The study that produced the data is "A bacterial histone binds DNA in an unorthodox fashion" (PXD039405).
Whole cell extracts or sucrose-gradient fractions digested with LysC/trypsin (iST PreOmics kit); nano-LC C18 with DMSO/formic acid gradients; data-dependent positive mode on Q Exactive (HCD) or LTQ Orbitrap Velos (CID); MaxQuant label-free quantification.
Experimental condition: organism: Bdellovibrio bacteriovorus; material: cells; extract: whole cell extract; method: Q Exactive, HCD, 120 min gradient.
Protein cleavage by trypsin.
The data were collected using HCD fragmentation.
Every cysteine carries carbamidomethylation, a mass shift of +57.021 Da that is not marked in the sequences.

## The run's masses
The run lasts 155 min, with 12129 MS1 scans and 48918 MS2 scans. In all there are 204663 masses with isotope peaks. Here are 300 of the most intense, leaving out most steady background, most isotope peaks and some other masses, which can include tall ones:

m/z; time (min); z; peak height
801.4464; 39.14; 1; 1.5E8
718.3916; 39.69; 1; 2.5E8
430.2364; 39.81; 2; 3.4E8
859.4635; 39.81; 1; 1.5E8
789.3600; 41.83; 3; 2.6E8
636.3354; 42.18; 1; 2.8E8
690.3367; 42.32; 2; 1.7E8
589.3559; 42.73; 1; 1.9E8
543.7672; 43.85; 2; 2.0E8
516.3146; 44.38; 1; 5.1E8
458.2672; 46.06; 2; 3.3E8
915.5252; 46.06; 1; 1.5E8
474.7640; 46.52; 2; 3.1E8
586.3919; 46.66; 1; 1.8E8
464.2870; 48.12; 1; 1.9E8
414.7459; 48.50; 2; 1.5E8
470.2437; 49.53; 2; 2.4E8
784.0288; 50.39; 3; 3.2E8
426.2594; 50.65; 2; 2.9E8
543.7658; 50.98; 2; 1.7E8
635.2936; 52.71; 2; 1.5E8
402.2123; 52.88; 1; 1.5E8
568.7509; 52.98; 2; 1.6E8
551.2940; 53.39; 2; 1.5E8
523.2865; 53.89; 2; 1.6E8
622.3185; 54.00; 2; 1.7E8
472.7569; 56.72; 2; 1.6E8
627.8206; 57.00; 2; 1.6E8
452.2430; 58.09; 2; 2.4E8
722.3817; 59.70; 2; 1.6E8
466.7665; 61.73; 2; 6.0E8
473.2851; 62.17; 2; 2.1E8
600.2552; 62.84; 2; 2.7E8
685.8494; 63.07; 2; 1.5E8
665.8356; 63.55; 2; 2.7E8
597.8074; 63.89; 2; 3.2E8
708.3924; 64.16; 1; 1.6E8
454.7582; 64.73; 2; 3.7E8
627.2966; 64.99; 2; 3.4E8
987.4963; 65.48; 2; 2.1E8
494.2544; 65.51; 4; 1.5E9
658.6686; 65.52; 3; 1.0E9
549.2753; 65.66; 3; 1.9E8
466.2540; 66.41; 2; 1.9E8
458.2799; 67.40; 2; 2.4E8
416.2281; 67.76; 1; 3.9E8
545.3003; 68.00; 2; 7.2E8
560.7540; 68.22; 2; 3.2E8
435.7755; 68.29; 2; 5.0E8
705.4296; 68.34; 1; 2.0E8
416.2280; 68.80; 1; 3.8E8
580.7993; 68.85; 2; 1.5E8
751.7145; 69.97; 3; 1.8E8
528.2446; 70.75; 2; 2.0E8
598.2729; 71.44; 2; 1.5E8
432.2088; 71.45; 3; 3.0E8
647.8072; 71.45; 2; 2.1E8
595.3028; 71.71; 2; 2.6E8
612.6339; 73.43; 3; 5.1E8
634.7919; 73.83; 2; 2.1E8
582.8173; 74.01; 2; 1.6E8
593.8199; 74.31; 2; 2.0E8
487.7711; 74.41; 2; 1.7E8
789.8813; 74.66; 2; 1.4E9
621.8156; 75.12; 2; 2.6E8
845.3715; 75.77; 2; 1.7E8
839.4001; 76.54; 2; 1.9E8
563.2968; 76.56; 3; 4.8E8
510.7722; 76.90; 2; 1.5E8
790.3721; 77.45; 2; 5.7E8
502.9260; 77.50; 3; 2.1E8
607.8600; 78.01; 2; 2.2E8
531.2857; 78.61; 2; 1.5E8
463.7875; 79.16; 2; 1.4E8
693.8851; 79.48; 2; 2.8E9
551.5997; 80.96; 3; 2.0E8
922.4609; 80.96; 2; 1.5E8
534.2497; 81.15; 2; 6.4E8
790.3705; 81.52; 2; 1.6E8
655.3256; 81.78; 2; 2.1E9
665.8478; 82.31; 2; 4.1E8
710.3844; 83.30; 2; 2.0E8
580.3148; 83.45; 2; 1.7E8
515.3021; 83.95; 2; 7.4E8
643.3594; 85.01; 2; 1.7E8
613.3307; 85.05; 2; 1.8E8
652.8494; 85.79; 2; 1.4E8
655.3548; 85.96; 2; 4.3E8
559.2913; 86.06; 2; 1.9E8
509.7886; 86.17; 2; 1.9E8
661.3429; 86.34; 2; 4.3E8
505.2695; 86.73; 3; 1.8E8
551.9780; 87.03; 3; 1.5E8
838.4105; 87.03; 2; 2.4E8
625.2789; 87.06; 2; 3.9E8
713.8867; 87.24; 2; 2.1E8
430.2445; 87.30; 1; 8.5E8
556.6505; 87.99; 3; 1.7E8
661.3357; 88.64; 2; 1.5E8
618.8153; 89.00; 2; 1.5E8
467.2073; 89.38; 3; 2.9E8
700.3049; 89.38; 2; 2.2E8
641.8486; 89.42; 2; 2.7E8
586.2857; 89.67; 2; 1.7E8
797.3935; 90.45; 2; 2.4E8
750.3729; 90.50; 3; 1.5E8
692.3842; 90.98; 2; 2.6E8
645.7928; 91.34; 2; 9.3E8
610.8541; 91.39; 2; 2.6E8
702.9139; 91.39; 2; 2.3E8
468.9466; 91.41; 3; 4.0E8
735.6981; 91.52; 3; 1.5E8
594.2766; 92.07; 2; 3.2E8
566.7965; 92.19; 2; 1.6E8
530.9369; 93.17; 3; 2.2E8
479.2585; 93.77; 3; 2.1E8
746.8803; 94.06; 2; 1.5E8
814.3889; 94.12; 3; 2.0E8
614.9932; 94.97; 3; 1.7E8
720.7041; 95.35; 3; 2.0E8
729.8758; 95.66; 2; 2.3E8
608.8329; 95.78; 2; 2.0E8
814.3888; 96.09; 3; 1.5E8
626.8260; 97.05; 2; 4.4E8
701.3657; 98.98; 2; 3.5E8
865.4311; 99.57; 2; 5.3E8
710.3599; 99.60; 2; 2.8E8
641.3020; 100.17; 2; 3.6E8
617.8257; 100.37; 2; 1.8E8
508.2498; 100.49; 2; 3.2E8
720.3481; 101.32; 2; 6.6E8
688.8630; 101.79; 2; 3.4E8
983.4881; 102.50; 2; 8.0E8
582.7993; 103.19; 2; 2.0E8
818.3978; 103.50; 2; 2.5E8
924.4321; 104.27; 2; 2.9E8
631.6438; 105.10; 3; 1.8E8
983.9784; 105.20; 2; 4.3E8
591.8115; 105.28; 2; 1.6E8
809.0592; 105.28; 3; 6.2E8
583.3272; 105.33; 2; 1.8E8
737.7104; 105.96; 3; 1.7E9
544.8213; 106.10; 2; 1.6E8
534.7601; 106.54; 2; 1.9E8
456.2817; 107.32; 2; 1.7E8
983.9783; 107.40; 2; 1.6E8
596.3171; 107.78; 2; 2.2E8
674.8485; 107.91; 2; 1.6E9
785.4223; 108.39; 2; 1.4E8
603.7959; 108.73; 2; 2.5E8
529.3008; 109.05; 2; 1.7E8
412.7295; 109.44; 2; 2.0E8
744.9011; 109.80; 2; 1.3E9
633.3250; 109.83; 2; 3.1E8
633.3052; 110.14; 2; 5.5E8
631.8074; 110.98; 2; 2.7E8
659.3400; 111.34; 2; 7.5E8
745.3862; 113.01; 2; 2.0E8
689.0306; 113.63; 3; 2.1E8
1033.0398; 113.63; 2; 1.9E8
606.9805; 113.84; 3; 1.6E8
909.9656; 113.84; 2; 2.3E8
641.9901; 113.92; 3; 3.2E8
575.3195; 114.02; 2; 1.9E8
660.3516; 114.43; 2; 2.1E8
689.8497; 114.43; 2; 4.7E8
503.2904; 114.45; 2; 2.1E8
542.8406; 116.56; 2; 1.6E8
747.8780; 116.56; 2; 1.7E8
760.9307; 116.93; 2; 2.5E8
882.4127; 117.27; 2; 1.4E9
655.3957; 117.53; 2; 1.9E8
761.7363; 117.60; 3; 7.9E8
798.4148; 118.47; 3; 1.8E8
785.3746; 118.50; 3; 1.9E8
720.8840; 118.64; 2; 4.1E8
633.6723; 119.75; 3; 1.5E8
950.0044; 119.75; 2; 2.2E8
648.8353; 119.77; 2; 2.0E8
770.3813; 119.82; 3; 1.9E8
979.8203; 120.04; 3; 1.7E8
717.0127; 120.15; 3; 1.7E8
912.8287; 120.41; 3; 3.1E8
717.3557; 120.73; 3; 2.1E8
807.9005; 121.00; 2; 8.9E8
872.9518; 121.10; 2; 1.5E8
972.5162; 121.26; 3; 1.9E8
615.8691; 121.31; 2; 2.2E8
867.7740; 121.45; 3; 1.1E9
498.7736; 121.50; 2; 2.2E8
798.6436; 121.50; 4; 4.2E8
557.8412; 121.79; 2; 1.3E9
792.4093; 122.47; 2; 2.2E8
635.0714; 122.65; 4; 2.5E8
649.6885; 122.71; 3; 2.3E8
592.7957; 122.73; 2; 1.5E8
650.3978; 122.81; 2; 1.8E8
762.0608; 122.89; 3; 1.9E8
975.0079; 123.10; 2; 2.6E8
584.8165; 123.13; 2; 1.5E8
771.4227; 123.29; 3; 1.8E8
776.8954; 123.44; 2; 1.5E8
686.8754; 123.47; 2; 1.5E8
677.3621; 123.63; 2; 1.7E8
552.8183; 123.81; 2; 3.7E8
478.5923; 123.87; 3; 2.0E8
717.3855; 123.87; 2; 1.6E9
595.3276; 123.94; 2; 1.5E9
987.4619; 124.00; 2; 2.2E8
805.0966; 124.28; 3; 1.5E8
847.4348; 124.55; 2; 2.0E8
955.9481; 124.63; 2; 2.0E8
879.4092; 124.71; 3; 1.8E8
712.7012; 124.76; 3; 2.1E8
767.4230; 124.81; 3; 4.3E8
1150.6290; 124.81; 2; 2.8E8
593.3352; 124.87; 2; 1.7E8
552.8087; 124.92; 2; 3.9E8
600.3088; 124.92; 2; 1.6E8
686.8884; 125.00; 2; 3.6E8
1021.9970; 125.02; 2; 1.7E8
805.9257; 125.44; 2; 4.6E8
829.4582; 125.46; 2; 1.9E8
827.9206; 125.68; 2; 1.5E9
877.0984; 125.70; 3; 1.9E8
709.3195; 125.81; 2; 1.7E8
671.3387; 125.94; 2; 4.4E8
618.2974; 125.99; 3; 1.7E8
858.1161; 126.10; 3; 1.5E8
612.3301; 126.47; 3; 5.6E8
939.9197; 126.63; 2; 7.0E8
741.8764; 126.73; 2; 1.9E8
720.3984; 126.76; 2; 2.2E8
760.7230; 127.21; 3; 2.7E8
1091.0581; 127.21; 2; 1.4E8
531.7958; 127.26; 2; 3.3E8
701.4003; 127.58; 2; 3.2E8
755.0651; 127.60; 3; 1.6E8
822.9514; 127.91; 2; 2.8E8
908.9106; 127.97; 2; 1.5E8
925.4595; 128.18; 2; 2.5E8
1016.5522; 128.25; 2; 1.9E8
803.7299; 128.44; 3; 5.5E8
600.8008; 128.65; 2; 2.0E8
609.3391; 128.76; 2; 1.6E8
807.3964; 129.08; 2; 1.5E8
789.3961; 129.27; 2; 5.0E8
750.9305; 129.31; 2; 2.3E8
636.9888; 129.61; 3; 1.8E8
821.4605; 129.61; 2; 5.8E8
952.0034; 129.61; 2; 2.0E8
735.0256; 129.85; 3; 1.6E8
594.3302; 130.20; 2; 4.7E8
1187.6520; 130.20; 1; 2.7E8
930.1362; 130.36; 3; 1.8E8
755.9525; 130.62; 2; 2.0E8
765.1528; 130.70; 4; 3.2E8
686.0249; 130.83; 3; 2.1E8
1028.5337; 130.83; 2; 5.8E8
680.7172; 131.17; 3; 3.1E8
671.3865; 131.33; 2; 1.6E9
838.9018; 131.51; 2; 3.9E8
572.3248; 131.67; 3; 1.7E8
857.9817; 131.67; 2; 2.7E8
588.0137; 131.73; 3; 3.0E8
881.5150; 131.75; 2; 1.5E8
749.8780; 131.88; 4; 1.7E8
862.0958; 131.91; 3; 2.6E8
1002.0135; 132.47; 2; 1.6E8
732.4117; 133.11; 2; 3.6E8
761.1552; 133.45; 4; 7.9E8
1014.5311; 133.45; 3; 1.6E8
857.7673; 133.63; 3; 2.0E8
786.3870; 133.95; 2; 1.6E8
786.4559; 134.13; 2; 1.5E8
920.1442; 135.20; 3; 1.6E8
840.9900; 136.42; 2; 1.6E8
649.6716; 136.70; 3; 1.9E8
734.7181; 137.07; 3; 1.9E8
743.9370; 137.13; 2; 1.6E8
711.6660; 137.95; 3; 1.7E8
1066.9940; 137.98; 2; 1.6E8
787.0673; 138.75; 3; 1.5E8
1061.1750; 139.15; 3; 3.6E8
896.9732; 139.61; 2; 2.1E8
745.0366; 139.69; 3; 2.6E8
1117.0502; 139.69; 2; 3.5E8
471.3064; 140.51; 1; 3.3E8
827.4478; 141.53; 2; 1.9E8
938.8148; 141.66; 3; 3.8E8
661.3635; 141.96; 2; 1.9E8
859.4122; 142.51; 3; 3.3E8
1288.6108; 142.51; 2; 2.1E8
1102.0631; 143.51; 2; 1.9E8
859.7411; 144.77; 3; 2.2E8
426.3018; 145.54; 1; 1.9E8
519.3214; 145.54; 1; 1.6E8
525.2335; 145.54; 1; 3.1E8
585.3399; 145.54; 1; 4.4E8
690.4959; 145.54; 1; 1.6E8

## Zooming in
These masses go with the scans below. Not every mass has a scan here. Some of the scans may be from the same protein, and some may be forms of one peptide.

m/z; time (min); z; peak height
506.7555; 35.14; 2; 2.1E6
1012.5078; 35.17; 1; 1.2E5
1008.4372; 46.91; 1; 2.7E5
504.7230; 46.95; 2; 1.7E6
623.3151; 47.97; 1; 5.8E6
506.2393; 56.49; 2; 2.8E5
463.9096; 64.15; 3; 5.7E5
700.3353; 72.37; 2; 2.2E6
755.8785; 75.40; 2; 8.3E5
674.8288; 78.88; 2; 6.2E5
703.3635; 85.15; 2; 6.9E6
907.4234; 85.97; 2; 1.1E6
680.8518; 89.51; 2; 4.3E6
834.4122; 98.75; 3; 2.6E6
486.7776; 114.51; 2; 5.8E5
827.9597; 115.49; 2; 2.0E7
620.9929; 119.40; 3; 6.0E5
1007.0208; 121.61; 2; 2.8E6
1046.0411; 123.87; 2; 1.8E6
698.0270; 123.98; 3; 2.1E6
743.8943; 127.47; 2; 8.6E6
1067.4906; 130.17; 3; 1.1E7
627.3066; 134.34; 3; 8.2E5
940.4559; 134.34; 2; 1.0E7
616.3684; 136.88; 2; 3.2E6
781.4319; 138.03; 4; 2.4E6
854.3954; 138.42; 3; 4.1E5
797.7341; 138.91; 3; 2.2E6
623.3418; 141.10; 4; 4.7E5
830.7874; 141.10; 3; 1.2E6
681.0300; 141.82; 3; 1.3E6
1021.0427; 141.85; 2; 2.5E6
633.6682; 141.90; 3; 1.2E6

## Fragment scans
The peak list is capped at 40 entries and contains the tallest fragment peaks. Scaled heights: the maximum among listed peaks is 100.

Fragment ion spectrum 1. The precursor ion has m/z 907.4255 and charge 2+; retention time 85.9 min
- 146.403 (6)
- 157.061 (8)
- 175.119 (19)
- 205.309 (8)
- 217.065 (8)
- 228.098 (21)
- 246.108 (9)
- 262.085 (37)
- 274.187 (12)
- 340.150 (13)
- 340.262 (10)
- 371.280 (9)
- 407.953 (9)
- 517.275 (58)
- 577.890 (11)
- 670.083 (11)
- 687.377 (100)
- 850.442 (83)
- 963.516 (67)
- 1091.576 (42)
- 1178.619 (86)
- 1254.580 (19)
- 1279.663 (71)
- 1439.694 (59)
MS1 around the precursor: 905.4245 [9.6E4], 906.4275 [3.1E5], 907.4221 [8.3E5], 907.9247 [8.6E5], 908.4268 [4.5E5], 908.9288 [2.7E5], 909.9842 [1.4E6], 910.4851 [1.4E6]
Annotated peaks: 687.377 y6 | 1178.619 y10 | 850.442 y7 | 1279.663 y11 | 963.516 y8 | 1439.694 y12 | 517.275 y4 | 1091.576 y9 | 262.085 int. CT | 228.098 b3-18 | 175.119 y1 | 274.187 y2 | 246.108 b3 | 157.061 b2-18
Possible sequences:
1. SSAECTSQLYGINEVR | 0.99

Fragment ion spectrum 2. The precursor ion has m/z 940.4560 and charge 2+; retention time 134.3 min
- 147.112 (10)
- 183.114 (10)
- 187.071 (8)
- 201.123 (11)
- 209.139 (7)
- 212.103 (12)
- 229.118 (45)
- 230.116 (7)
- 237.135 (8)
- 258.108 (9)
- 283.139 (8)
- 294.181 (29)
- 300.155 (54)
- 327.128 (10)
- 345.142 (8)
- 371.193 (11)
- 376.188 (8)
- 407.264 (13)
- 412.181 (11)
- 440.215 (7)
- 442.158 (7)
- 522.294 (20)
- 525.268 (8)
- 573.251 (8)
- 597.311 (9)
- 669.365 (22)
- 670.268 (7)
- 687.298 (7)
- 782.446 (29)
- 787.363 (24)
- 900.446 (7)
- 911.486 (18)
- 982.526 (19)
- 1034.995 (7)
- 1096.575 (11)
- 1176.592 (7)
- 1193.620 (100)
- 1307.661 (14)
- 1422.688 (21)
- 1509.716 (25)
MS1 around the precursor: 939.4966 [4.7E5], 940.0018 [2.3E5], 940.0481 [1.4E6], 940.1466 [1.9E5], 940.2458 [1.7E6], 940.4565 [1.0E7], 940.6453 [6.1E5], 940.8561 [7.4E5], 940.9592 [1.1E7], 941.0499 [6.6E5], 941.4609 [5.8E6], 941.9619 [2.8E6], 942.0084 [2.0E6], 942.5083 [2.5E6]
Annotated peaks: 1193.620 y10 | 300.155 b3 | 229.118 b2 | 294.181 y2 | 782.446 y6 | 1509.716 y13 | 669.365 y5 | 1422.688 y12 | 522.294 y4 | 982.526 y8 | 911.486 y7 | 1307.661 y11 | 407.264 y3 | 212.103 int. NP | 1096.575 y9 | 412.181 int. PNAE | 371.193 b4 | 201.123 a2 | 147.112 y1 | 327.128 int. DNP | 597.311 y10^2+ | 258.108 int. DAA | 283.139 int. PNA | 345.142 int. DAAS | 376.188 int. LFD | 525.268 int. PNAEL | 187.071 int. DA | 573.251 b6 | 440.215 b5-18 | 1176.592 y10-17 | 670.268 b7-17 | 687.298 b7
Possible sequences:
1. LDAASDNPNAELFDIFK | 0.99

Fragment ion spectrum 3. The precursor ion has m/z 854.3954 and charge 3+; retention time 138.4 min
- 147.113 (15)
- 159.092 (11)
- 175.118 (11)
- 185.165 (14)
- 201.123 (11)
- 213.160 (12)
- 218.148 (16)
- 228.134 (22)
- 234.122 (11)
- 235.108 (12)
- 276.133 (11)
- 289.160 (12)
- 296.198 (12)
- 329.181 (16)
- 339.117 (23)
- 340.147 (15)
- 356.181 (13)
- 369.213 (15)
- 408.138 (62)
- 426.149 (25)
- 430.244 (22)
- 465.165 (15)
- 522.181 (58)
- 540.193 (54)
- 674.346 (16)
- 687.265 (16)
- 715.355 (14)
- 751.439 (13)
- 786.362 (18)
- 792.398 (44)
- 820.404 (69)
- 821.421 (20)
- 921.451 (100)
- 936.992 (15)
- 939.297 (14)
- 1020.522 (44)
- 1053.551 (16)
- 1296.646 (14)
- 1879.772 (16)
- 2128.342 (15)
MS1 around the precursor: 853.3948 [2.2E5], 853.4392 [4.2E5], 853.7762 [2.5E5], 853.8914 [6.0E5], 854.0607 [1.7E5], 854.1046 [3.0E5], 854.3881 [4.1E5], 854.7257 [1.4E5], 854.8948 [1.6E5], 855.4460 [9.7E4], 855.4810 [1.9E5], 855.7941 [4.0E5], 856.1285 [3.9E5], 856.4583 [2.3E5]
Annotated peaks: none made
Possible sequences: no confident match

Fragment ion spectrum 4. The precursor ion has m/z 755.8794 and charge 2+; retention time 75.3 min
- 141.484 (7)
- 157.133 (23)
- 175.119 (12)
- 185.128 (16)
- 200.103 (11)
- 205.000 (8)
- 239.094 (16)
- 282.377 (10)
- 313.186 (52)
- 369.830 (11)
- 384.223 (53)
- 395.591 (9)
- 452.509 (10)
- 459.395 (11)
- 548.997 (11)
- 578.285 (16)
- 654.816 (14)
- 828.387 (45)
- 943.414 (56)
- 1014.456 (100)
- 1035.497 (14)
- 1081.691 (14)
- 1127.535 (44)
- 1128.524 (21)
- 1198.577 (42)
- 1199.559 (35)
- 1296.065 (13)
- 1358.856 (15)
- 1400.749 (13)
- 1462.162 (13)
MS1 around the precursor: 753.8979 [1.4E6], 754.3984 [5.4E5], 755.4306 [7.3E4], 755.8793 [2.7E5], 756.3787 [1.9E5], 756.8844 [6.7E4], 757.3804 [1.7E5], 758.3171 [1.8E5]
Annotated peaks: 1014.456 y9 | 943.414 y8 | 384.223 b4 | 313.186 b3 | 828.387 y7 | 1127.535 y10 | 1198.577 y11 | 157.133 a2 | 185.128 b2 | 578.285 y5 | 654.816 y12-18^2+ | 175.119 y1 | 200.103 int. QA
Possible sequences:
1. ALQAIADSYSSTQR | 0.99

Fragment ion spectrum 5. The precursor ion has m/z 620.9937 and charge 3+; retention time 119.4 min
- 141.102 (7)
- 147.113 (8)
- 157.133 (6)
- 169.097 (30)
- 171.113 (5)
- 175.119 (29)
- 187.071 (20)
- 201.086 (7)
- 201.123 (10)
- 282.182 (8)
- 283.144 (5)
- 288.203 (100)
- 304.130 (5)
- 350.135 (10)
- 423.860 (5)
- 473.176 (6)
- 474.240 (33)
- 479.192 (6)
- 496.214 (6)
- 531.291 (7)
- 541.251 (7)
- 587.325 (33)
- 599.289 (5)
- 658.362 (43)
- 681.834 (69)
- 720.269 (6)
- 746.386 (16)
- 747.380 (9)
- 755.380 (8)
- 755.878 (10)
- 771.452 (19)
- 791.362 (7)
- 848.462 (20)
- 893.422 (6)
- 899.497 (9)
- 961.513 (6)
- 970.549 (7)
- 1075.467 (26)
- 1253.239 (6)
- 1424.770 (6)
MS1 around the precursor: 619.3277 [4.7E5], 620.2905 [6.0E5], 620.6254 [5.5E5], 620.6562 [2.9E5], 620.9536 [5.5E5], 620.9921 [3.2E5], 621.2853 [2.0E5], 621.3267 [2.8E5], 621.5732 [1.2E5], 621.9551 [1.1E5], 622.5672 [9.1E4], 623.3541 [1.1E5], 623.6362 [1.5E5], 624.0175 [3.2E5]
Annotated peaks: 658.362 y6 | 587.325 y5 | 474.240 y4 | 175.119 y1 | 771.452 y7 | 899.497 y8 | 970.549 y9 | 791.362 b7
Possible sequences:
1. YTISPDNVAQLAIGNQR isolated at M+1 | 0.99

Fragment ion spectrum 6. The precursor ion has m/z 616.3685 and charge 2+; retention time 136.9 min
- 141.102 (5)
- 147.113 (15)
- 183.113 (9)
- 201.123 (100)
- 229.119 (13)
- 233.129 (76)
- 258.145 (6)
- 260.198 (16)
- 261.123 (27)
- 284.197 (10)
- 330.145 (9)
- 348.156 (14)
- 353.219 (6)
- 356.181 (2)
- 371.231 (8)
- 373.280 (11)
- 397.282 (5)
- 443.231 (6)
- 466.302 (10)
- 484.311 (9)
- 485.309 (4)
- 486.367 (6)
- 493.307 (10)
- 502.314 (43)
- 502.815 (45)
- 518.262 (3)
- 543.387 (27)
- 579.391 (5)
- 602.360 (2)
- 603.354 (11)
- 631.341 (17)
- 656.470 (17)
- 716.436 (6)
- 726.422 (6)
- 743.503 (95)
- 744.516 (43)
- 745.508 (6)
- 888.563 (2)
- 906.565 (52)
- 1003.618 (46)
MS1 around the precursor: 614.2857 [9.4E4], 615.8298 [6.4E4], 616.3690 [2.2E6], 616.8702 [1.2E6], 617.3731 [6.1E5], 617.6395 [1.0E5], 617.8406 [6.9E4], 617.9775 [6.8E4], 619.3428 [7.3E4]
Annotated peaks: 201.123 a2 | 743.503 y7 | 233.129 int. PY-28 | 906.565 y8 | 1003.618 y9 | 502.815 y9^2+ M+1 | 502.314 y9^2+ | 261.123 int. PY | 543.387 y5 | 656.470 y6 | 631.341 int. PYSLGL | 260.198 y2 | 147.113 y1 | 348.156 int. PYS | 229.119 b2 | 373.280 y3 | 493.307 y9-18^2+ | 284.197 int. LGL | 330.145 int. PYS-18 | 371.231 int. SLGL | 258.145 int. SLG | 486.367 y4 | 397.282 int. LGLL | 518.262 int. PYSLG | 888.563 y8-18
Possible sequences:
1. DLPYSLGLLLK | 0.99

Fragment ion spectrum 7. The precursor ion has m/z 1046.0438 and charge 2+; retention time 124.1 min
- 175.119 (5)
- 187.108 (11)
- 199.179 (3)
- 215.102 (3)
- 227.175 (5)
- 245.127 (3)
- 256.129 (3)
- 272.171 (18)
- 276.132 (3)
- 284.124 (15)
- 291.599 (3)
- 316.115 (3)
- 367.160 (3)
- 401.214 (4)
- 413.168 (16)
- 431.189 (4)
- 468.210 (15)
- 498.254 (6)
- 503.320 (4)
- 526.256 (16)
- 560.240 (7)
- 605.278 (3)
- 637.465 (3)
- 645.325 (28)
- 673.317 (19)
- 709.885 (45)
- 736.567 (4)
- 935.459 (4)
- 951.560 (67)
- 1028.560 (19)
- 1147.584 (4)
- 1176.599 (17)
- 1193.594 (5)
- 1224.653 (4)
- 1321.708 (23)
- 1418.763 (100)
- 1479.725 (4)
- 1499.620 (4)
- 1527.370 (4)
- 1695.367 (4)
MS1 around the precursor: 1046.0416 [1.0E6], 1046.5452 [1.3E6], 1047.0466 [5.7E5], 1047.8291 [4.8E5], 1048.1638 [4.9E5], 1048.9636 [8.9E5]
Annotated peaks: 1418.763 y14 | 951.560 y9 | 709.885 y14^2+ | 645.325 a6 | 1321.708 y13 | 673.317 b6 | 272.171 y2 | 413.168 int. PGEE | 468.210 int. PPSAD | 284.124 int. PGE | 560.240 b5 | 175.119 y1 | 431.189 b4 | 1224.653 y12 | 401.214 y3 | 256.129 int. PSA | 245.127 b2 | 316.115 int. GEE
Possible sequences:
1. FPGEELPPSADPALVAVEPR | 0.99

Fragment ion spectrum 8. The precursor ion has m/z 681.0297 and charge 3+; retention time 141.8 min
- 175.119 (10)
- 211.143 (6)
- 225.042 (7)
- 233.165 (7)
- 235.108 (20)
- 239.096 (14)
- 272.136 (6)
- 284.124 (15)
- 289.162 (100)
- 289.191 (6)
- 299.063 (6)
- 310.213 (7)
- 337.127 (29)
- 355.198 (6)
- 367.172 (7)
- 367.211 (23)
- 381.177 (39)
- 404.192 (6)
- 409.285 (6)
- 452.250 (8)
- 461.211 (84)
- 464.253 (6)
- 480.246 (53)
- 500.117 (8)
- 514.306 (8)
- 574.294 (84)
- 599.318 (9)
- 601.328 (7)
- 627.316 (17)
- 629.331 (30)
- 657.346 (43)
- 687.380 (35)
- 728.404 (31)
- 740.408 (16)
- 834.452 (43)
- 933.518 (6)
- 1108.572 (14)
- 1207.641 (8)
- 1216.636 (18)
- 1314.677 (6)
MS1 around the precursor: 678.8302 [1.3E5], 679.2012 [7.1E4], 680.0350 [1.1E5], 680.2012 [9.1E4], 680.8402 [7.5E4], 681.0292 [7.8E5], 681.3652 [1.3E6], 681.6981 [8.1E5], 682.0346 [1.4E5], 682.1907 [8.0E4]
Annotated peaks: 289.162 y2 | 574.294 y5 | 461.211 y4 | 480.246 int. PPGEV | 834.452 y7 | 657.346 y12^2+ | 381.177 int. PPGE | 687.380 y6 | 728.404 b7 | 629.331 b6 | 235.108 a2 | 1216.636 y11 | 627.316 int. PPGEVF | 284.124 int. PGE | 1108.572 b11 | 175.119 y1 | 1207.641 b12 | 310.213 int. PLV | 272.136 y2-17 | 409.285 int. PLVV | 404.192 y3 | 211.143 int. PL | 933.518 y8
Possible sequences:
1. DFGPLVVPPGEVFLLGDNR | 0.99

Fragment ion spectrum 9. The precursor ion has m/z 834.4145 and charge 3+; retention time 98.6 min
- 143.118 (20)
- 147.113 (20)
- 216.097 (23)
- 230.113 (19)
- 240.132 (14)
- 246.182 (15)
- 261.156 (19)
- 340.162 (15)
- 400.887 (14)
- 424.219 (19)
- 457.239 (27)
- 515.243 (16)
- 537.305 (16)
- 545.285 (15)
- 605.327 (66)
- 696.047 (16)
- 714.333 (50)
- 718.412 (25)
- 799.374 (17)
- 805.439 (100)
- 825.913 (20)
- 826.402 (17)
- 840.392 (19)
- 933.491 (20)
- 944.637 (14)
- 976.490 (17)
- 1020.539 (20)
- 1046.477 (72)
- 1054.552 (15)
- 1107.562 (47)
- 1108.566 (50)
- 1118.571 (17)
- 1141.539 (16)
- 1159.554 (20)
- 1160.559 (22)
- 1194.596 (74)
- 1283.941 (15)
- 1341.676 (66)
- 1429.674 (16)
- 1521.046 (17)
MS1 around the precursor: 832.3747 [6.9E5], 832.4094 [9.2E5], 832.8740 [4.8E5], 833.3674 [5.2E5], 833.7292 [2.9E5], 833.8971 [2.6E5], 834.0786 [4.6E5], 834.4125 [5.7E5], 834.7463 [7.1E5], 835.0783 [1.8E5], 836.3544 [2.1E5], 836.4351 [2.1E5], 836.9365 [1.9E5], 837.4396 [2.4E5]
Annotated peaks: 805.439 y8 | 1194.596 y12 | 1046.477 b11 | 1341.676 y13 | 605.327 y6 | 1108.566 y11 M+1 | 1107.562 y11 | 457.239 b5 | 718.412 y7 | 216.097 int. SQ | 1160.559 b12 M+1 | 1020.539 y10 | 1159.554 b12 | 933.491 y9 | 147.113 y1 | 230.113 b3 | 1141.539 b12-18 | 340.162 b4-18 | 246.182 y2 | 545.285 y11-18^2+
Possible sequences:
1. AGTQVSTTGNEIFSSSQSLSNSAVK isolated at M+1 | 0.99

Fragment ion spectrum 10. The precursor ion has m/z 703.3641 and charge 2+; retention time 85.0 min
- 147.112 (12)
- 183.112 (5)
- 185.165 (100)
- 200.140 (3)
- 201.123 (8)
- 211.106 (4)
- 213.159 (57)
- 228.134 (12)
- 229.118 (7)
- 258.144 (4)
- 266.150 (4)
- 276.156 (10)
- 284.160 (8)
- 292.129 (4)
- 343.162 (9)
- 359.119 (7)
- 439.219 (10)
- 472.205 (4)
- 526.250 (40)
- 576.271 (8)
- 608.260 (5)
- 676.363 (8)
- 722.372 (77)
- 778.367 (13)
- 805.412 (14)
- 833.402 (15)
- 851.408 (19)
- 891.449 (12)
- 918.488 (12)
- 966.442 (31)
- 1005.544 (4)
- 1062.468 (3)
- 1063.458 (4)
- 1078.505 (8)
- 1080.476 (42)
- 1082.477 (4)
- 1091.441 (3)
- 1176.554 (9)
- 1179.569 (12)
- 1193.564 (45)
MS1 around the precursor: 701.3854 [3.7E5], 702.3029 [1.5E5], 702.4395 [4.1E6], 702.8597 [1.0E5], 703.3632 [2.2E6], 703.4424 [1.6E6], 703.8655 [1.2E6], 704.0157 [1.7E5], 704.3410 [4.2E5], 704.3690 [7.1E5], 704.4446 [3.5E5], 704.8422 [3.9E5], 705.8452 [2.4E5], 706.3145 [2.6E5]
Annotated peaks: 185.165 a2 | 722.372 y6 | 213.159 b2 | 1193.564 y10 | 1080.476 y9 | 526.250 y4 | 966.442 y8 | 851.408 y7 | 833.402 y7-18 | 147.112 y1 | 228.134 int. LN | 276.156 y2 | 439.219 y3 | 1176.554 y10-17 | 343.162 int. LND | 284.160 int. PVS | 359.119 int. NDE | 258.144 y2-18 | 266.150 int. PVS-18 | 1063.458 y9-17 | 472.205 int. LNDE | 1062.468 y9-18 | 200.140 int. LN-28
Possible sequences:
1. LVLNDEPVSYEK | 0.99

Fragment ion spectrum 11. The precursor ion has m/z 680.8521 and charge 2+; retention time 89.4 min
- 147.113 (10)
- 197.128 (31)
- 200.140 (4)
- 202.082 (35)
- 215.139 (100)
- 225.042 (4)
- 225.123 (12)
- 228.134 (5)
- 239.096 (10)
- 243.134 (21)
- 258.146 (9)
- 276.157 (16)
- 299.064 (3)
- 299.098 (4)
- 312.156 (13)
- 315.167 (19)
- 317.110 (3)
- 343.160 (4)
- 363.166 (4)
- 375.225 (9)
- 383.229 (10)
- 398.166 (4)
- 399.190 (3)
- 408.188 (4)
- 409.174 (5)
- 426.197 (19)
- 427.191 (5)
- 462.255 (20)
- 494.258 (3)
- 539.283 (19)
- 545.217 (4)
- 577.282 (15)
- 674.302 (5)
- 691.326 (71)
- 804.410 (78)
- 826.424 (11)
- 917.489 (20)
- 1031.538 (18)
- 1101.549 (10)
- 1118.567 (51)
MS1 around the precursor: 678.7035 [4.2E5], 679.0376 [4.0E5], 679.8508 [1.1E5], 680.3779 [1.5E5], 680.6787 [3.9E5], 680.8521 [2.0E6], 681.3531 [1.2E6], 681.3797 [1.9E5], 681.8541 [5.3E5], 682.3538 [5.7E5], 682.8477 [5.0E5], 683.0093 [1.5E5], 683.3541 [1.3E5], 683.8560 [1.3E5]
Annotated peaks: 215.139 a2 | 804.410 y7 | 691.326 y6 | 1118.567 y10 | 202.082 int. SN | 243.134 b2 | 462.255 y4 | 917.489 y8 | 315.167 int. ISN | 539.283 b5-18 | 426.197 b4-18 | 1031.538 y9 | 276.157 y2 | 577.282 y5 | 312.156 b3-18 | 225.123 b2-18 | 147.113 y1 | 1101.549 y10-17 | 258.146 y2-18 | 375.225 y3 | 228.134 int. NL | 674.302 y6-17 | 299.098 int. NDS-18 | 343.160 int. IND | 200.140 int. NL-28 | 317.110 int. NDS
Possible sequences:
1. EISNLINDSVEK | 0.99

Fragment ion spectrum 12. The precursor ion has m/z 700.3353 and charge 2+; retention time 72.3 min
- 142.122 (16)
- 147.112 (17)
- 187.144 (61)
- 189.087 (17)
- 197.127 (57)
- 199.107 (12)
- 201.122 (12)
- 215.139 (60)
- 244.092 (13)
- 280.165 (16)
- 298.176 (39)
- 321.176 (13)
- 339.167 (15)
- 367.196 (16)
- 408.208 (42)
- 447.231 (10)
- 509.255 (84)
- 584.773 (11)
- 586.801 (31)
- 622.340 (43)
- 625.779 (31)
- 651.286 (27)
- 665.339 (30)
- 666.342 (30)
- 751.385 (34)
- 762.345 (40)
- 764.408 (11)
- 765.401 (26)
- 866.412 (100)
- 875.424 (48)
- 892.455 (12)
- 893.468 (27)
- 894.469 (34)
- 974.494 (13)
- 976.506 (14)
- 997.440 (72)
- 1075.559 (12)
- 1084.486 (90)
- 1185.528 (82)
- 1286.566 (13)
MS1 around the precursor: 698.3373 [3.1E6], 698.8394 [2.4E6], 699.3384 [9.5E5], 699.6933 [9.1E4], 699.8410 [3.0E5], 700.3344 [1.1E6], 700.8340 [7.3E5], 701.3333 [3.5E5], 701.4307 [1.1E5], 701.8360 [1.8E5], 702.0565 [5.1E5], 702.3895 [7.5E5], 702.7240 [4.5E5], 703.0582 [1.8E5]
Annotated peaks: 866.412 y8 | 1084.486 y10 | 509.255 y5 | 1185.528 y11 | 997.440 y9 | 187.144 a2 | 215.139 b2 | 197.127 b2-18 | 622.340 y6 | 408.208 y4 | 298.176 b3-18 | 751.385 y7 | 147.112 y1 | 189.087 int. TS | 367.196 y7-18^2+ | 1286.566 y12 | 321.176 y3
Possible sequences:
1. LTTSMDEITSSSK | 0.99

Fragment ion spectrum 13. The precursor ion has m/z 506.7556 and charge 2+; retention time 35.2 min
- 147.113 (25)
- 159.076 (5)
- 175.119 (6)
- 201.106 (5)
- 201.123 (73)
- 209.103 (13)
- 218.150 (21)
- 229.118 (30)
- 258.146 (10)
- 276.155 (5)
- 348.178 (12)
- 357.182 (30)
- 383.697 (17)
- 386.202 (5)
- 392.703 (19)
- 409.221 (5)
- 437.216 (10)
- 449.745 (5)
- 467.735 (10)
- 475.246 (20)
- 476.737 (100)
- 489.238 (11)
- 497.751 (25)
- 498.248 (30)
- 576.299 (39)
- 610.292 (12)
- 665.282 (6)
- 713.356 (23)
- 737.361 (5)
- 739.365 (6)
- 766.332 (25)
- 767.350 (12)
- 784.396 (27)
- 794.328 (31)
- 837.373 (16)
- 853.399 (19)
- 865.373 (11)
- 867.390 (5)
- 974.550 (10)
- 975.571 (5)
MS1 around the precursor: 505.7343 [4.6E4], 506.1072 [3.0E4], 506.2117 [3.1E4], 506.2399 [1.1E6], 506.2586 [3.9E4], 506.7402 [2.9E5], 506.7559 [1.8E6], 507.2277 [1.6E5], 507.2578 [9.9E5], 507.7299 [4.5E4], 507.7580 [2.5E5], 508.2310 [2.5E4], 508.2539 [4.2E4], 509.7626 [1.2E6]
Annotated peaks: 201.123 a2 | 576.299 y5 | 498.248 p-17^2+ | 229.118 b2 | 357.182 y6^2+ | 784.396 y7 | 147.113 y1 | 497.751 p-18^2+ | 713.356 y6 | 475.246 y4 | 392.703 y7^2+ | 383.697 y7-18^2+ | 209.103 int. AH | 348.178 y6-18^2+ | 258.146 y2-18 | 437.216 b4 | 409.221 a4 | 737.361 b7 | 276.155 y2 | 386.202 y3-18
Possible sequences:
1. DLAHTAQEK | 0.99

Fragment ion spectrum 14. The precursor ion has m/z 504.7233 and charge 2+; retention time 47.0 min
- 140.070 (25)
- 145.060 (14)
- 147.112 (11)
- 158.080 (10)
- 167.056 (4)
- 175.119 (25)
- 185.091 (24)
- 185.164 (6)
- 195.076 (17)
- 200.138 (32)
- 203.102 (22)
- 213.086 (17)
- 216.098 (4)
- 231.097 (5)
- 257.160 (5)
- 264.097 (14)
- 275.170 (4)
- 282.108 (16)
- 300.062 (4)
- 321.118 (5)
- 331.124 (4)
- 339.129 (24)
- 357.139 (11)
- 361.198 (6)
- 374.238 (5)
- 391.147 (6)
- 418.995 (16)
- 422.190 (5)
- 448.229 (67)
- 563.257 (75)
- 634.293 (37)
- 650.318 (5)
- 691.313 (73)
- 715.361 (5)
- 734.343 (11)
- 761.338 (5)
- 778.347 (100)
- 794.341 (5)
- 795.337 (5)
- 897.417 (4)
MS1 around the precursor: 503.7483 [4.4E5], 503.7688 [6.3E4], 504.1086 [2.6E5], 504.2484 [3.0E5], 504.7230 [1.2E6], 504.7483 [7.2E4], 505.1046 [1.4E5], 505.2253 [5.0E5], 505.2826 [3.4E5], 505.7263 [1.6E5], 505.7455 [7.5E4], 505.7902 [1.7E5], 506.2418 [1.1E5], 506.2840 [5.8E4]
Annotated peaks: 778.347 y7 | 563.257 y4 | 691.313 y6 | 448.229 y3 | 634.293 y5 | 175.119 y1 | 203.102 a2 | 213.086 b2-18 | 145.060 int. SG | 357.139 b4-18 | 361.198 y2 | 231.097 b2 | 216.098 int. SGA | 331.124 int. SGAD
Possible sequences:
1. ETSGADSWR | 0.99

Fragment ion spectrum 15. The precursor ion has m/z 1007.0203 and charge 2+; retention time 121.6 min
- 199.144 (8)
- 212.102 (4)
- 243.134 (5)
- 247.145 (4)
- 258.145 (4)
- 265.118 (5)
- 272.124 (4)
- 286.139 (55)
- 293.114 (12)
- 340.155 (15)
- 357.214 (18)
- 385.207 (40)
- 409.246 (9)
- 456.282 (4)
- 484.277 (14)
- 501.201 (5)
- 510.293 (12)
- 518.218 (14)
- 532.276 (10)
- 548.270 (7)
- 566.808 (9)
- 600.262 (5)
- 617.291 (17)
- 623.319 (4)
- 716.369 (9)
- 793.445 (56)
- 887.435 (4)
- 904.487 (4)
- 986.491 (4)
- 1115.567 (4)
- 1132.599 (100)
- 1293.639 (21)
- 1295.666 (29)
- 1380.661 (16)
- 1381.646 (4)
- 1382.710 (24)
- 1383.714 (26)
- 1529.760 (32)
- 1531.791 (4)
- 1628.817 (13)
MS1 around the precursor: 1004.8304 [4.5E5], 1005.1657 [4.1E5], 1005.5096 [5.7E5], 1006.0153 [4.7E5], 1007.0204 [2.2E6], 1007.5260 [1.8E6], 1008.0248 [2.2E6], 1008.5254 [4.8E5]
Annotated peaks: 1132.599 y10 | 793.445 y7 | 286.139 b3 | 385.207 b4 | 1529.760 y13 | 1295.666 y11 | 1383.714 y12 M+1 | 1382.710 y12 | 357.214 a4 | 484.277 b5 | 1628.817 y14 | 510.293 y4 | 566.808 y10^2+ | 409.246 y3 | 199.144 int. VV | 548.270 int. PSVTY | 265.118 int. TY | 1115.567 y10-17 | 247.145 int. VF | 904.487 y8-17 | 212.102 int. PN | 623.319 int. PNQPSV | 258.145 a3 | 456.282 a5
Possible sequences:
1. GDIVVFSYPNQPSVTYVK | 0.99

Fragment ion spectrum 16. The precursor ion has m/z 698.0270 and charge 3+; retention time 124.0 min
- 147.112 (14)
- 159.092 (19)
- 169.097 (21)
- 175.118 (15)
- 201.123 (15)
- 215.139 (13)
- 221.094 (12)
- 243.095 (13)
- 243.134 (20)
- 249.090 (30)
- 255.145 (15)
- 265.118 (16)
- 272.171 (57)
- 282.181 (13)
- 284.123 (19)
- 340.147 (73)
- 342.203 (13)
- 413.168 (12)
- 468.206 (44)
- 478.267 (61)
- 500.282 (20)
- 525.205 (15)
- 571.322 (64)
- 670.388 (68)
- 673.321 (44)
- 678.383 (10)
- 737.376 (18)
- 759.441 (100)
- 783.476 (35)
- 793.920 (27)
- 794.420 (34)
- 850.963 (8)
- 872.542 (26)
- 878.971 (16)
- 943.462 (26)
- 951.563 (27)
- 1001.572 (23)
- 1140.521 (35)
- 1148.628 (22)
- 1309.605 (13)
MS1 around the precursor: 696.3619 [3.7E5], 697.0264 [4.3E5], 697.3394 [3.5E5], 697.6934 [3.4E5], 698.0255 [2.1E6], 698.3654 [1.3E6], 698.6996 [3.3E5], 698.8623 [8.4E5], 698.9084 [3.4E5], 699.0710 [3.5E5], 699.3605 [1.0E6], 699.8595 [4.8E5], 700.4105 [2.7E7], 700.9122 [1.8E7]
Annotated peaks: 670.388 y6 | 571.322 y5 | 272.171 y2 | 673.321 b6 | 468.206 int. PPSAD | 1140.521 b11 | 783.476 y7 | 951.563 y9 | 500.282 y4 | 284.123 int. PGE | 255.145 y2-17 | 175.118 y1 | 282.181 int. PAL | 413.168 int. PGEE
Possible sequences:
1. FPGEELPPSADPALVAVEPR isolated at M+1 | 0.90

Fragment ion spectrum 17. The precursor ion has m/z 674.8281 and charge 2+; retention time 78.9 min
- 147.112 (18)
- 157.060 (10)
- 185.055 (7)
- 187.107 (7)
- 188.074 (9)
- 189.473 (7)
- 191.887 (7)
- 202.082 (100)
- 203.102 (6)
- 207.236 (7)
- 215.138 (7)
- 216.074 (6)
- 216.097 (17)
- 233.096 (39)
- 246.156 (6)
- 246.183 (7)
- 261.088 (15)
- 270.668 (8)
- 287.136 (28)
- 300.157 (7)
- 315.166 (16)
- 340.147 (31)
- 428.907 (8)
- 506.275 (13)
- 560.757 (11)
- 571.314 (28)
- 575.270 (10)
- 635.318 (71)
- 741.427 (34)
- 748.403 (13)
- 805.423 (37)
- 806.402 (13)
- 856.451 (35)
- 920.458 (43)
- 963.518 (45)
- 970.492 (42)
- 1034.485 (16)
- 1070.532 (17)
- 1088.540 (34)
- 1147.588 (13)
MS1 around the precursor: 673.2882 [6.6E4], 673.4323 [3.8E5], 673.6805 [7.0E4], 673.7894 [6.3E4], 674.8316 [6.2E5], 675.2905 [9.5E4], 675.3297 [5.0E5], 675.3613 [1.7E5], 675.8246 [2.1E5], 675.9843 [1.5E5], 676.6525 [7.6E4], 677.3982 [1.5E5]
Annotated peaks: 202.082 b2 | 635.318 y5 | 920.458 y8 | 970.492 y9-64 | 805.423 y7 | 856.451 y8-64 | 741.427 y7-64 | 1034.485 y9 | 315.166 b3 | 506.275 y4 | 748.403 y6 | 300.157 int. GIE | 185.055 b2-17 | 246.156 y2
Possible sequences:
1. SNLNDGIELM[+15.9949]AR | 0.99

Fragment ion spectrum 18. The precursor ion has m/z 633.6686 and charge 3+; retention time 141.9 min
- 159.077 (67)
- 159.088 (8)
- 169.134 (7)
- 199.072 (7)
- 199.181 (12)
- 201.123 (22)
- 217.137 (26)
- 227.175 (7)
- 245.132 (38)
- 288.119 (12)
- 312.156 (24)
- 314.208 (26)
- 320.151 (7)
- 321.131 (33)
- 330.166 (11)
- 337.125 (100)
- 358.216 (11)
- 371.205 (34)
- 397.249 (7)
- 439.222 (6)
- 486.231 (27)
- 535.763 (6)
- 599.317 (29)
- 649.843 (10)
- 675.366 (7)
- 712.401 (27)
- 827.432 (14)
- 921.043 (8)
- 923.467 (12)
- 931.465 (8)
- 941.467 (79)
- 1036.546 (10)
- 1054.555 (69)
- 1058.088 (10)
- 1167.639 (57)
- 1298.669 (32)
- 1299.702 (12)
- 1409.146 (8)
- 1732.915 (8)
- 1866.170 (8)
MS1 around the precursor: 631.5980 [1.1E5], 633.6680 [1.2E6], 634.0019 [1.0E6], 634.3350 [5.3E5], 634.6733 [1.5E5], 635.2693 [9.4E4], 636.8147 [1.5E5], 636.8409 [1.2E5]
Annotated peaks: 941.467 y8 | 1054.555 y9 | 159.077 b2 | 1167.639 y10 | 245.132 int. LM | 371.205 y3 | 1298.669 y11 | 599.317 y5 | 486.231 y4 | 712.401 y6 | 314.208 int. SLL | 217.137 int. LM-28 | 312.156 int. ESL-18 | 201.123 int. SL | 827.432 y7 | 923.467 y8-18 | 199.181 int. LL-28 | 288.119 b3 | 330.166 int. ESL | 358.216 int. LLM | 649.843 y11^2+ | 1036.546 y9-18 | 227.175 int. LL
Possible sequences:
1. SAESLLMLINDLLDHSK | 0.99

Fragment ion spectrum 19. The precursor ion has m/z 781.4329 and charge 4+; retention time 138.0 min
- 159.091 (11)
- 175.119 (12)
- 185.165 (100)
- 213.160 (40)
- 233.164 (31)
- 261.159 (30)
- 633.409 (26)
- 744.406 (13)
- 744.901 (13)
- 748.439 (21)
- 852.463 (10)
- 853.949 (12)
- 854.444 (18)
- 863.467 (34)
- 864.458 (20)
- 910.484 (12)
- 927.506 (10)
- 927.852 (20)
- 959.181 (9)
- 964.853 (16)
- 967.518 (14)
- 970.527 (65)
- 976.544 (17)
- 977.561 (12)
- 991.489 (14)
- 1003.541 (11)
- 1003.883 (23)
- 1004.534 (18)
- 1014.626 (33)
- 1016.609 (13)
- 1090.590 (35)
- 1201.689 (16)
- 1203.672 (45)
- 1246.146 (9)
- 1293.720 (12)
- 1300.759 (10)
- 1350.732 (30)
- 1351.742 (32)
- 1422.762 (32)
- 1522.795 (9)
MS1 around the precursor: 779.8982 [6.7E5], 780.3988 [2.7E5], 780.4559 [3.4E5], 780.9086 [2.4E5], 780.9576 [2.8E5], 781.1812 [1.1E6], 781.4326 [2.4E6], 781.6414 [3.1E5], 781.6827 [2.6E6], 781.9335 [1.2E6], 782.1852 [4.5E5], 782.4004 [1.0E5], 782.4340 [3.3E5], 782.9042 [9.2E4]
Annotated peaks: 185.165 a2 | 970.527 y25^3+ | 1203.672 y10 | 213.160 b2 | 1090.590 y9 | 863.467 y7 | 1351.742 y11 M+1 | 233.164 int. FL-28 | 261.159 int. FL | 1350.732 y11 | 633.409 y5 | 1003.883 y26^3+ M+1 | 748.439 y6 | 976.544 y8 | 744.901 y12^2+ M+1 | 744.406 y12^2+ | 175.119 y1 | 1003.541 y26^3+ | 927.506 y24^3+
Possible sequences:
1. IVEALRPGVELNTLEHFLNIDDFLVVR isolated at M+1 | 0.90

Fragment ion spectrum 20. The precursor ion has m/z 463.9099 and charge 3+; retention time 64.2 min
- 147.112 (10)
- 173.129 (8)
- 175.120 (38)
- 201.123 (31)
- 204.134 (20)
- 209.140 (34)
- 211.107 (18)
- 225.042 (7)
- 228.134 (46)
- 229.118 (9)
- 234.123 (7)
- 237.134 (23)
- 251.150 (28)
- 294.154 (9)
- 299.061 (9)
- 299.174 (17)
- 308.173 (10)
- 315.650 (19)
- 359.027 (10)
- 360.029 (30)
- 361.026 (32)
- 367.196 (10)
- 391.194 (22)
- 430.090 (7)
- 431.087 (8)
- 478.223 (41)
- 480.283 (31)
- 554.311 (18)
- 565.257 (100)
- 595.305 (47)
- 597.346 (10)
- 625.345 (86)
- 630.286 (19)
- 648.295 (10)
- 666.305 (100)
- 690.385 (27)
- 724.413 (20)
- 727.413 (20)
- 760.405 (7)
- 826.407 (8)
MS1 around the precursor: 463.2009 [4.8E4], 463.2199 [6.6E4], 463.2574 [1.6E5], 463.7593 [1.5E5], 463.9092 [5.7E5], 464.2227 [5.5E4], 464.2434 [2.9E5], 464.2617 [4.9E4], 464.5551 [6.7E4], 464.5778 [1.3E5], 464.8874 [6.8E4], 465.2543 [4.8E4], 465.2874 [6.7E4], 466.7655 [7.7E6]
Annotated peaks: 666.305 y6 | 565.257 y5 | 625.345 b6 | 478.223 y4 | 175.120 y1 | 201.123 int. VT | 251.150 b2 | 391.194 y3 | 724.413 b7 | 554.311 b5 | 597.346 a6 | 648.295 y6-18 | 308.173 b3 | 294.154 int. HGV | 173.129 int. VT-28
Possible sequences:
1. LHGVFAVTSSTDR | 0.99

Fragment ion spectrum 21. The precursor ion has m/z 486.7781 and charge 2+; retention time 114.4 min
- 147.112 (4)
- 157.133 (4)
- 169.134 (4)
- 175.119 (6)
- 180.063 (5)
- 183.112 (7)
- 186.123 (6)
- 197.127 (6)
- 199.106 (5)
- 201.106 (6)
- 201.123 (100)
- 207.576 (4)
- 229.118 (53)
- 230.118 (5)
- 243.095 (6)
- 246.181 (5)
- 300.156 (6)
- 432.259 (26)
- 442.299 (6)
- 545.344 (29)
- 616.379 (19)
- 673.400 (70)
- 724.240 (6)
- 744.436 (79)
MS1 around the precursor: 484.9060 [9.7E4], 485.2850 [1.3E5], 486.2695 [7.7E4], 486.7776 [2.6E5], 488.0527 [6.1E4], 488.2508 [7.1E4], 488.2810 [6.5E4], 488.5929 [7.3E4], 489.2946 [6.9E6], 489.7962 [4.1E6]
Annotated peaks: 201.123 a2 | 744.436 y8 | 673.400 y7 | 229.118 b2 | 545.344 y5 | 432.259 y4 | 616.379 y6 | 175.119 y1 | 300.156 b3
Possible sequences:
1. DLAGALSGLR | 0.99

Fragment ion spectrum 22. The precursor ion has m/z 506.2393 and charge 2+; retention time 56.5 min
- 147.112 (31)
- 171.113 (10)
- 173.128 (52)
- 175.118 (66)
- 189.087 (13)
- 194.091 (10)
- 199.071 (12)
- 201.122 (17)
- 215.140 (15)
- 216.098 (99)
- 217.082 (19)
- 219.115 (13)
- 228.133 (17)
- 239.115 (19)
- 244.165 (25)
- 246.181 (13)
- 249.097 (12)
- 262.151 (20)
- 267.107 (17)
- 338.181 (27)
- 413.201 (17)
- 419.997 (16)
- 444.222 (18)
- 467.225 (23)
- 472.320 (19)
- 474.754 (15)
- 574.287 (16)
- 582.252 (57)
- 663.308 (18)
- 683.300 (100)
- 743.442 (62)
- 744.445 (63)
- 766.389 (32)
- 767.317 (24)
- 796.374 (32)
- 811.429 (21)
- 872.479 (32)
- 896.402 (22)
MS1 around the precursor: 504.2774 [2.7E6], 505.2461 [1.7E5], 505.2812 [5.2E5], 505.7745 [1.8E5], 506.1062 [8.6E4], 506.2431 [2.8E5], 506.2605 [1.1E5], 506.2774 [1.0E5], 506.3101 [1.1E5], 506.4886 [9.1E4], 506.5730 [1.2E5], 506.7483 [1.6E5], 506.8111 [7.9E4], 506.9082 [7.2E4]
Annotated peaks: 683.300 y5 | 216.098 b2 | 175.118 y1 | 582.252 y4 | 796.374 y6 | 338.181 y2 | 467.225 y3 | 413.201 b4-17 | 199.071 b2-17
Possible sequences:
1. TNITDEYR | 0.99

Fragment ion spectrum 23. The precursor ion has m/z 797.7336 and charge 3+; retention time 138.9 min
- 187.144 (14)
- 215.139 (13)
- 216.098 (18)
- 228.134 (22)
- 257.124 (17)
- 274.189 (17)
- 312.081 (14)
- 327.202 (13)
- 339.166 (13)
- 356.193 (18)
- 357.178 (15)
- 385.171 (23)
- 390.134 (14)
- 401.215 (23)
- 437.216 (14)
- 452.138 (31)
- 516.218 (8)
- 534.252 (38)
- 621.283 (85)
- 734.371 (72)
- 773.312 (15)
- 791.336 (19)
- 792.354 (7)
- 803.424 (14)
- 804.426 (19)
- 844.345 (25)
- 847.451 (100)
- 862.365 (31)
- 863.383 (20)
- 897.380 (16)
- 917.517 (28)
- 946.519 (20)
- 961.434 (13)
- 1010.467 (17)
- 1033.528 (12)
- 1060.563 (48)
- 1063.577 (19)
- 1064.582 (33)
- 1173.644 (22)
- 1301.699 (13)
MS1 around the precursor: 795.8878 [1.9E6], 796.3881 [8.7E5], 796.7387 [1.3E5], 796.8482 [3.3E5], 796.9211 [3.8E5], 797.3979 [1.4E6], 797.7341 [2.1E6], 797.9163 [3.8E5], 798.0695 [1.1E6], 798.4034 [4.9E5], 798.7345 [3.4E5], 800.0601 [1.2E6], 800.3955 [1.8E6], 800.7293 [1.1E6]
Annotated peaks: 847.451 y8 | 621.283 y6 | 734.371 y7 | 1060.563 y10 | 534.252 y5 | 862.365 b8 | 844.345 b8-18 | 385.171 b4-17 | 228.134 int. VQ | 1173.644 y11 | 946.519 y9 | 216.098 b2 | 356.193 int. VQQ | 257.124 int. QQ | 773.312 b7-18 | 390.134 int. MEE | 327.202 int. LNV | 961.434 b9 | 1301.699 y12 | 516.218 b5-17
Possible sequences:
1. QSSVMEEAVQQLNVIISGNTDK isolated at M+1 | 0.99

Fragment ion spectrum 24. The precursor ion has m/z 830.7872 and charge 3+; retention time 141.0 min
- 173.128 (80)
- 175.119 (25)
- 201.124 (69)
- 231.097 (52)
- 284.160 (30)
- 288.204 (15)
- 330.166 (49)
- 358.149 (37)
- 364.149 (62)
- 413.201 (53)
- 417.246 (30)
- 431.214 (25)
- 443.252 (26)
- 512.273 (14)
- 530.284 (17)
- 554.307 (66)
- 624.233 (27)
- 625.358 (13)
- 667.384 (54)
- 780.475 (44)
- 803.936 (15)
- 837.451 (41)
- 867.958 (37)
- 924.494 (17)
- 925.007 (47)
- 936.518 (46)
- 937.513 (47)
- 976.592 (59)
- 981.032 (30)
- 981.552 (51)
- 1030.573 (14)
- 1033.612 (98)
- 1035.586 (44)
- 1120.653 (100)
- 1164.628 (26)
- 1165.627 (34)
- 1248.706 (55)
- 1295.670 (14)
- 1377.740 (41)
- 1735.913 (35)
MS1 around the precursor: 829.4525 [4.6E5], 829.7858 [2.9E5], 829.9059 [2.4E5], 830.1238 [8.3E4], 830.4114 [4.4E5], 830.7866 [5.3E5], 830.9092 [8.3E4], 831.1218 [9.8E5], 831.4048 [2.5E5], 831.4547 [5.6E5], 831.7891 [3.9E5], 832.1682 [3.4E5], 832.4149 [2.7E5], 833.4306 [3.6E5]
Annotated peaks: 1120.653 y10 | 1033.612 y9 | 173.128 a2 | 201.124 b2 | 554.307 y4 | 976.592 y8 | 1248.706 y11 | 667.384 y5 | 413.201 b4-18 | 231.097 int. TE | 330.166 int. TEV | 780.475 y6 | 1377.740 y12 | 867.958 y15^2+ | 417.246 y3 | 284.160 b3-18 | 981.032 y17^2+ | 443.252 int. LTEV | 431.214 b4 | 175.119 y1 | 924.494 y16^2+ | 530.284 b5 | 288.204 y2 | 512.273 b5-18 | 1030.573 y18^2+ | 625.358 b6-18
Possible sequences:
1. SLTEVLIEDLEQSGPVLLHEIR | 0.99

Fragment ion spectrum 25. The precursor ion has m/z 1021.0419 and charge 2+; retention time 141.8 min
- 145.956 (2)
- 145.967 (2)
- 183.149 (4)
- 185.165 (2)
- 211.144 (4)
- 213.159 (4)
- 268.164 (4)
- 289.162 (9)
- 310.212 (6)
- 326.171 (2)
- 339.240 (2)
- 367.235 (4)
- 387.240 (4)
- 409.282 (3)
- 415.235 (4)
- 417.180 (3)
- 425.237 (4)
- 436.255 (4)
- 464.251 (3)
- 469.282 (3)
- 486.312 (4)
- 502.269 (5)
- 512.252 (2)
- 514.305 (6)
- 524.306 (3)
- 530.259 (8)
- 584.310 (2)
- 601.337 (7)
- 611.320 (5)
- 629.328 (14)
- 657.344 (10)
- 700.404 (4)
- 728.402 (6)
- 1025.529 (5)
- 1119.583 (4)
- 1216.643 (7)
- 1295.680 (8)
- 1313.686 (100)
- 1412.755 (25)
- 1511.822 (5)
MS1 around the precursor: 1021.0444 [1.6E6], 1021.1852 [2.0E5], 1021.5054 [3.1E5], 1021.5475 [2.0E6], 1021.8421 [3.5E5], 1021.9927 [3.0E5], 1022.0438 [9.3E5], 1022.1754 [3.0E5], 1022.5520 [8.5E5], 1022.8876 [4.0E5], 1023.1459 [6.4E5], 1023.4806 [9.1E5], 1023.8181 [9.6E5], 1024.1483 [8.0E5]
The same neutral mass as scan 8, at another charge and at about the same time. Shared peaks include scan 8's b6, b7, y2, y11 and y12^2+.
Annotated peaks: 1313.686 y12 | 1412.755 y13 | 629.328 b6 | 657.344 y12^2+ | 289.162 y2 | 530.259 b5 | 1295.680 y12-18 | 1216.643 y11 | 601.337 a6 | 728.402 b7 | 310.212 int. PLV | 502.269 a5 | 1511.822 y14 | 611.320 b6-18 | 1119.583 y10 | 415.235 int. FGPL | 211.144 int. PL | 213.159 int. LV | 268.164 int. GPL | 700.404 a7 | 367.235 int. GPLV | 183.149 int. PL-28 | 409.282 int. PLVV | 417.180 b4 | 512.252 b5-18 | 185.165 int. LV-28
Possible sequences:
1. DFGPLVVPPGEVFLLGDNR | 0.90

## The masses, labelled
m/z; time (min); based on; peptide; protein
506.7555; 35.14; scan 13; DLAHTAQEK; mcp
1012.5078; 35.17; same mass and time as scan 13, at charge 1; DLAHTAQEK; mcp
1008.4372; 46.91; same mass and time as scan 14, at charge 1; ETSGADSWR; lepB
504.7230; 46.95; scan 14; ETSGADSWR; lepB
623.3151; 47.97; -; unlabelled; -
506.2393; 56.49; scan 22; TNITDEYR; Poxvirus G6 (Q6MHE4)
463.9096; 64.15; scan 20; LHGVFAVTSSTDR; mcp
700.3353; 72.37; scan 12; LTTSMDEITSSSK; mcp
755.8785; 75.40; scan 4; ALQAIADSYSSTQR; Poxvirus G6 (Q6MHE4)
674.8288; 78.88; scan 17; SNLNDGIELM[+15.9949]AR; Uncharacterized protein (Q6MPC1)
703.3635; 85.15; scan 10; LVLNDEPVSYEK; lepB
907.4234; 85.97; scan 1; SSAECTSQLYGINEVR; Uncharacterized protein (Q6MPC1)
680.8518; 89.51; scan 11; EISNLINDSVEK; mcp
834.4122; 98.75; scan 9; AGTQVSTTGNEIFSSSQSLSNSAVK isolated at M+1; mcp
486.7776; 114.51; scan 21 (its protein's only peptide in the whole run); DLAGALSGLR; RDD domain-containing protein (Q6MLF4) (rests on one peptide)
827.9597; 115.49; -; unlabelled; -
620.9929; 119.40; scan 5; YTISPDNVAQLAIGNQR isolated at M+1; Poxvirus G6 (Q6MHE4)
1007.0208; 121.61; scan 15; GDIVVFSYPNQPSVTYVK; lepB
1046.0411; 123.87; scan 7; FPGEELPPSADPALVAVEPR; Uncharacterized protein (Q6MPC1)
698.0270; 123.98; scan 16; FPGEELPPSADPALVAVEPR isolated at M+1; Uncharacterized protein (Q6MPC1)
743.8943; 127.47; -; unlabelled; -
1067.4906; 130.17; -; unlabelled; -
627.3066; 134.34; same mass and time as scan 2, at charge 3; LDAASDNPNAELFDIFK; lepB
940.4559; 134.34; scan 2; LDAASDNPNAELFDIFK; lepB
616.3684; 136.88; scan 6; DLPYSLGLLLK; Poxvirus G6 (Q6MHE4)
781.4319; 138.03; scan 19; IVEALRPGVELNTLEHFLNIDDFLVVR isolated at M+1; Poxvirus G6 (Q6MHE4)
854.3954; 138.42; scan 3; unlabelled; -
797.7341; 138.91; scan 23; QSSVMEEAVQQLNVIISGNTDK isolated at M+1; mcp
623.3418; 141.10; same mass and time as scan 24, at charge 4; SLTEVLIEDLEQSGPVLLHEIR; Sensory/regulatory protein RpfC (Q6MHL3)
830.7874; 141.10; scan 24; SLTEVLIEDLEQSGPVLLHEIR; Sensory/regulatory protein RpfC (Q6MHL3)
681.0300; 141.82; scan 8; DFGPLVVPPGEVFLLGDNR; lepB
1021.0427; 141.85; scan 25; DFGPLVVPPGEVFLLGDNR; lepB
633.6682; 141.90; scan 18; SAESLLMLINDLLDHSK; Sensory/regulatory protein RpfC (Q6MHL3)

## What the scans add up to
- Scans 1, 7, 16 and 17: 3 peptides of Uncharacterized protein (Bd0937, Q6MPC1). These scans cover residues 97-124 and 177-196 of its 220 residues.
- Scans 2, 8, 10, 14, 15 and 25: 5 peptides of Signal peptidase I (lepB, Q6MPJ9). These scans cover residues 72-89, 106-143 and 154-172 of its 224 residues.
- Scans 4, 5, 6, 19 and 22: 5 peptides of Poxvirus G6 (Bd3605, Q6MHE4). These scans cover residues 196-209, 381-407, 411-418, 469-485 and 502-512 of its 527 residues.
- Scans 9, 11, 12, 13, 20 and 23: 6 peptides of Chemotaxis protein (mcp, Q6MIG6). These scans cover residues 197-209, 257-281, 312-320, 331-343, 400-411 and 488-509 of its 512 residues.
- Scans 18 and 24: 2 peptides of Sensory/regulatory protein RpfC (Bd3528, Q6MHL3). These scans cover residues 399-415 and 743-764 of its 838 residues.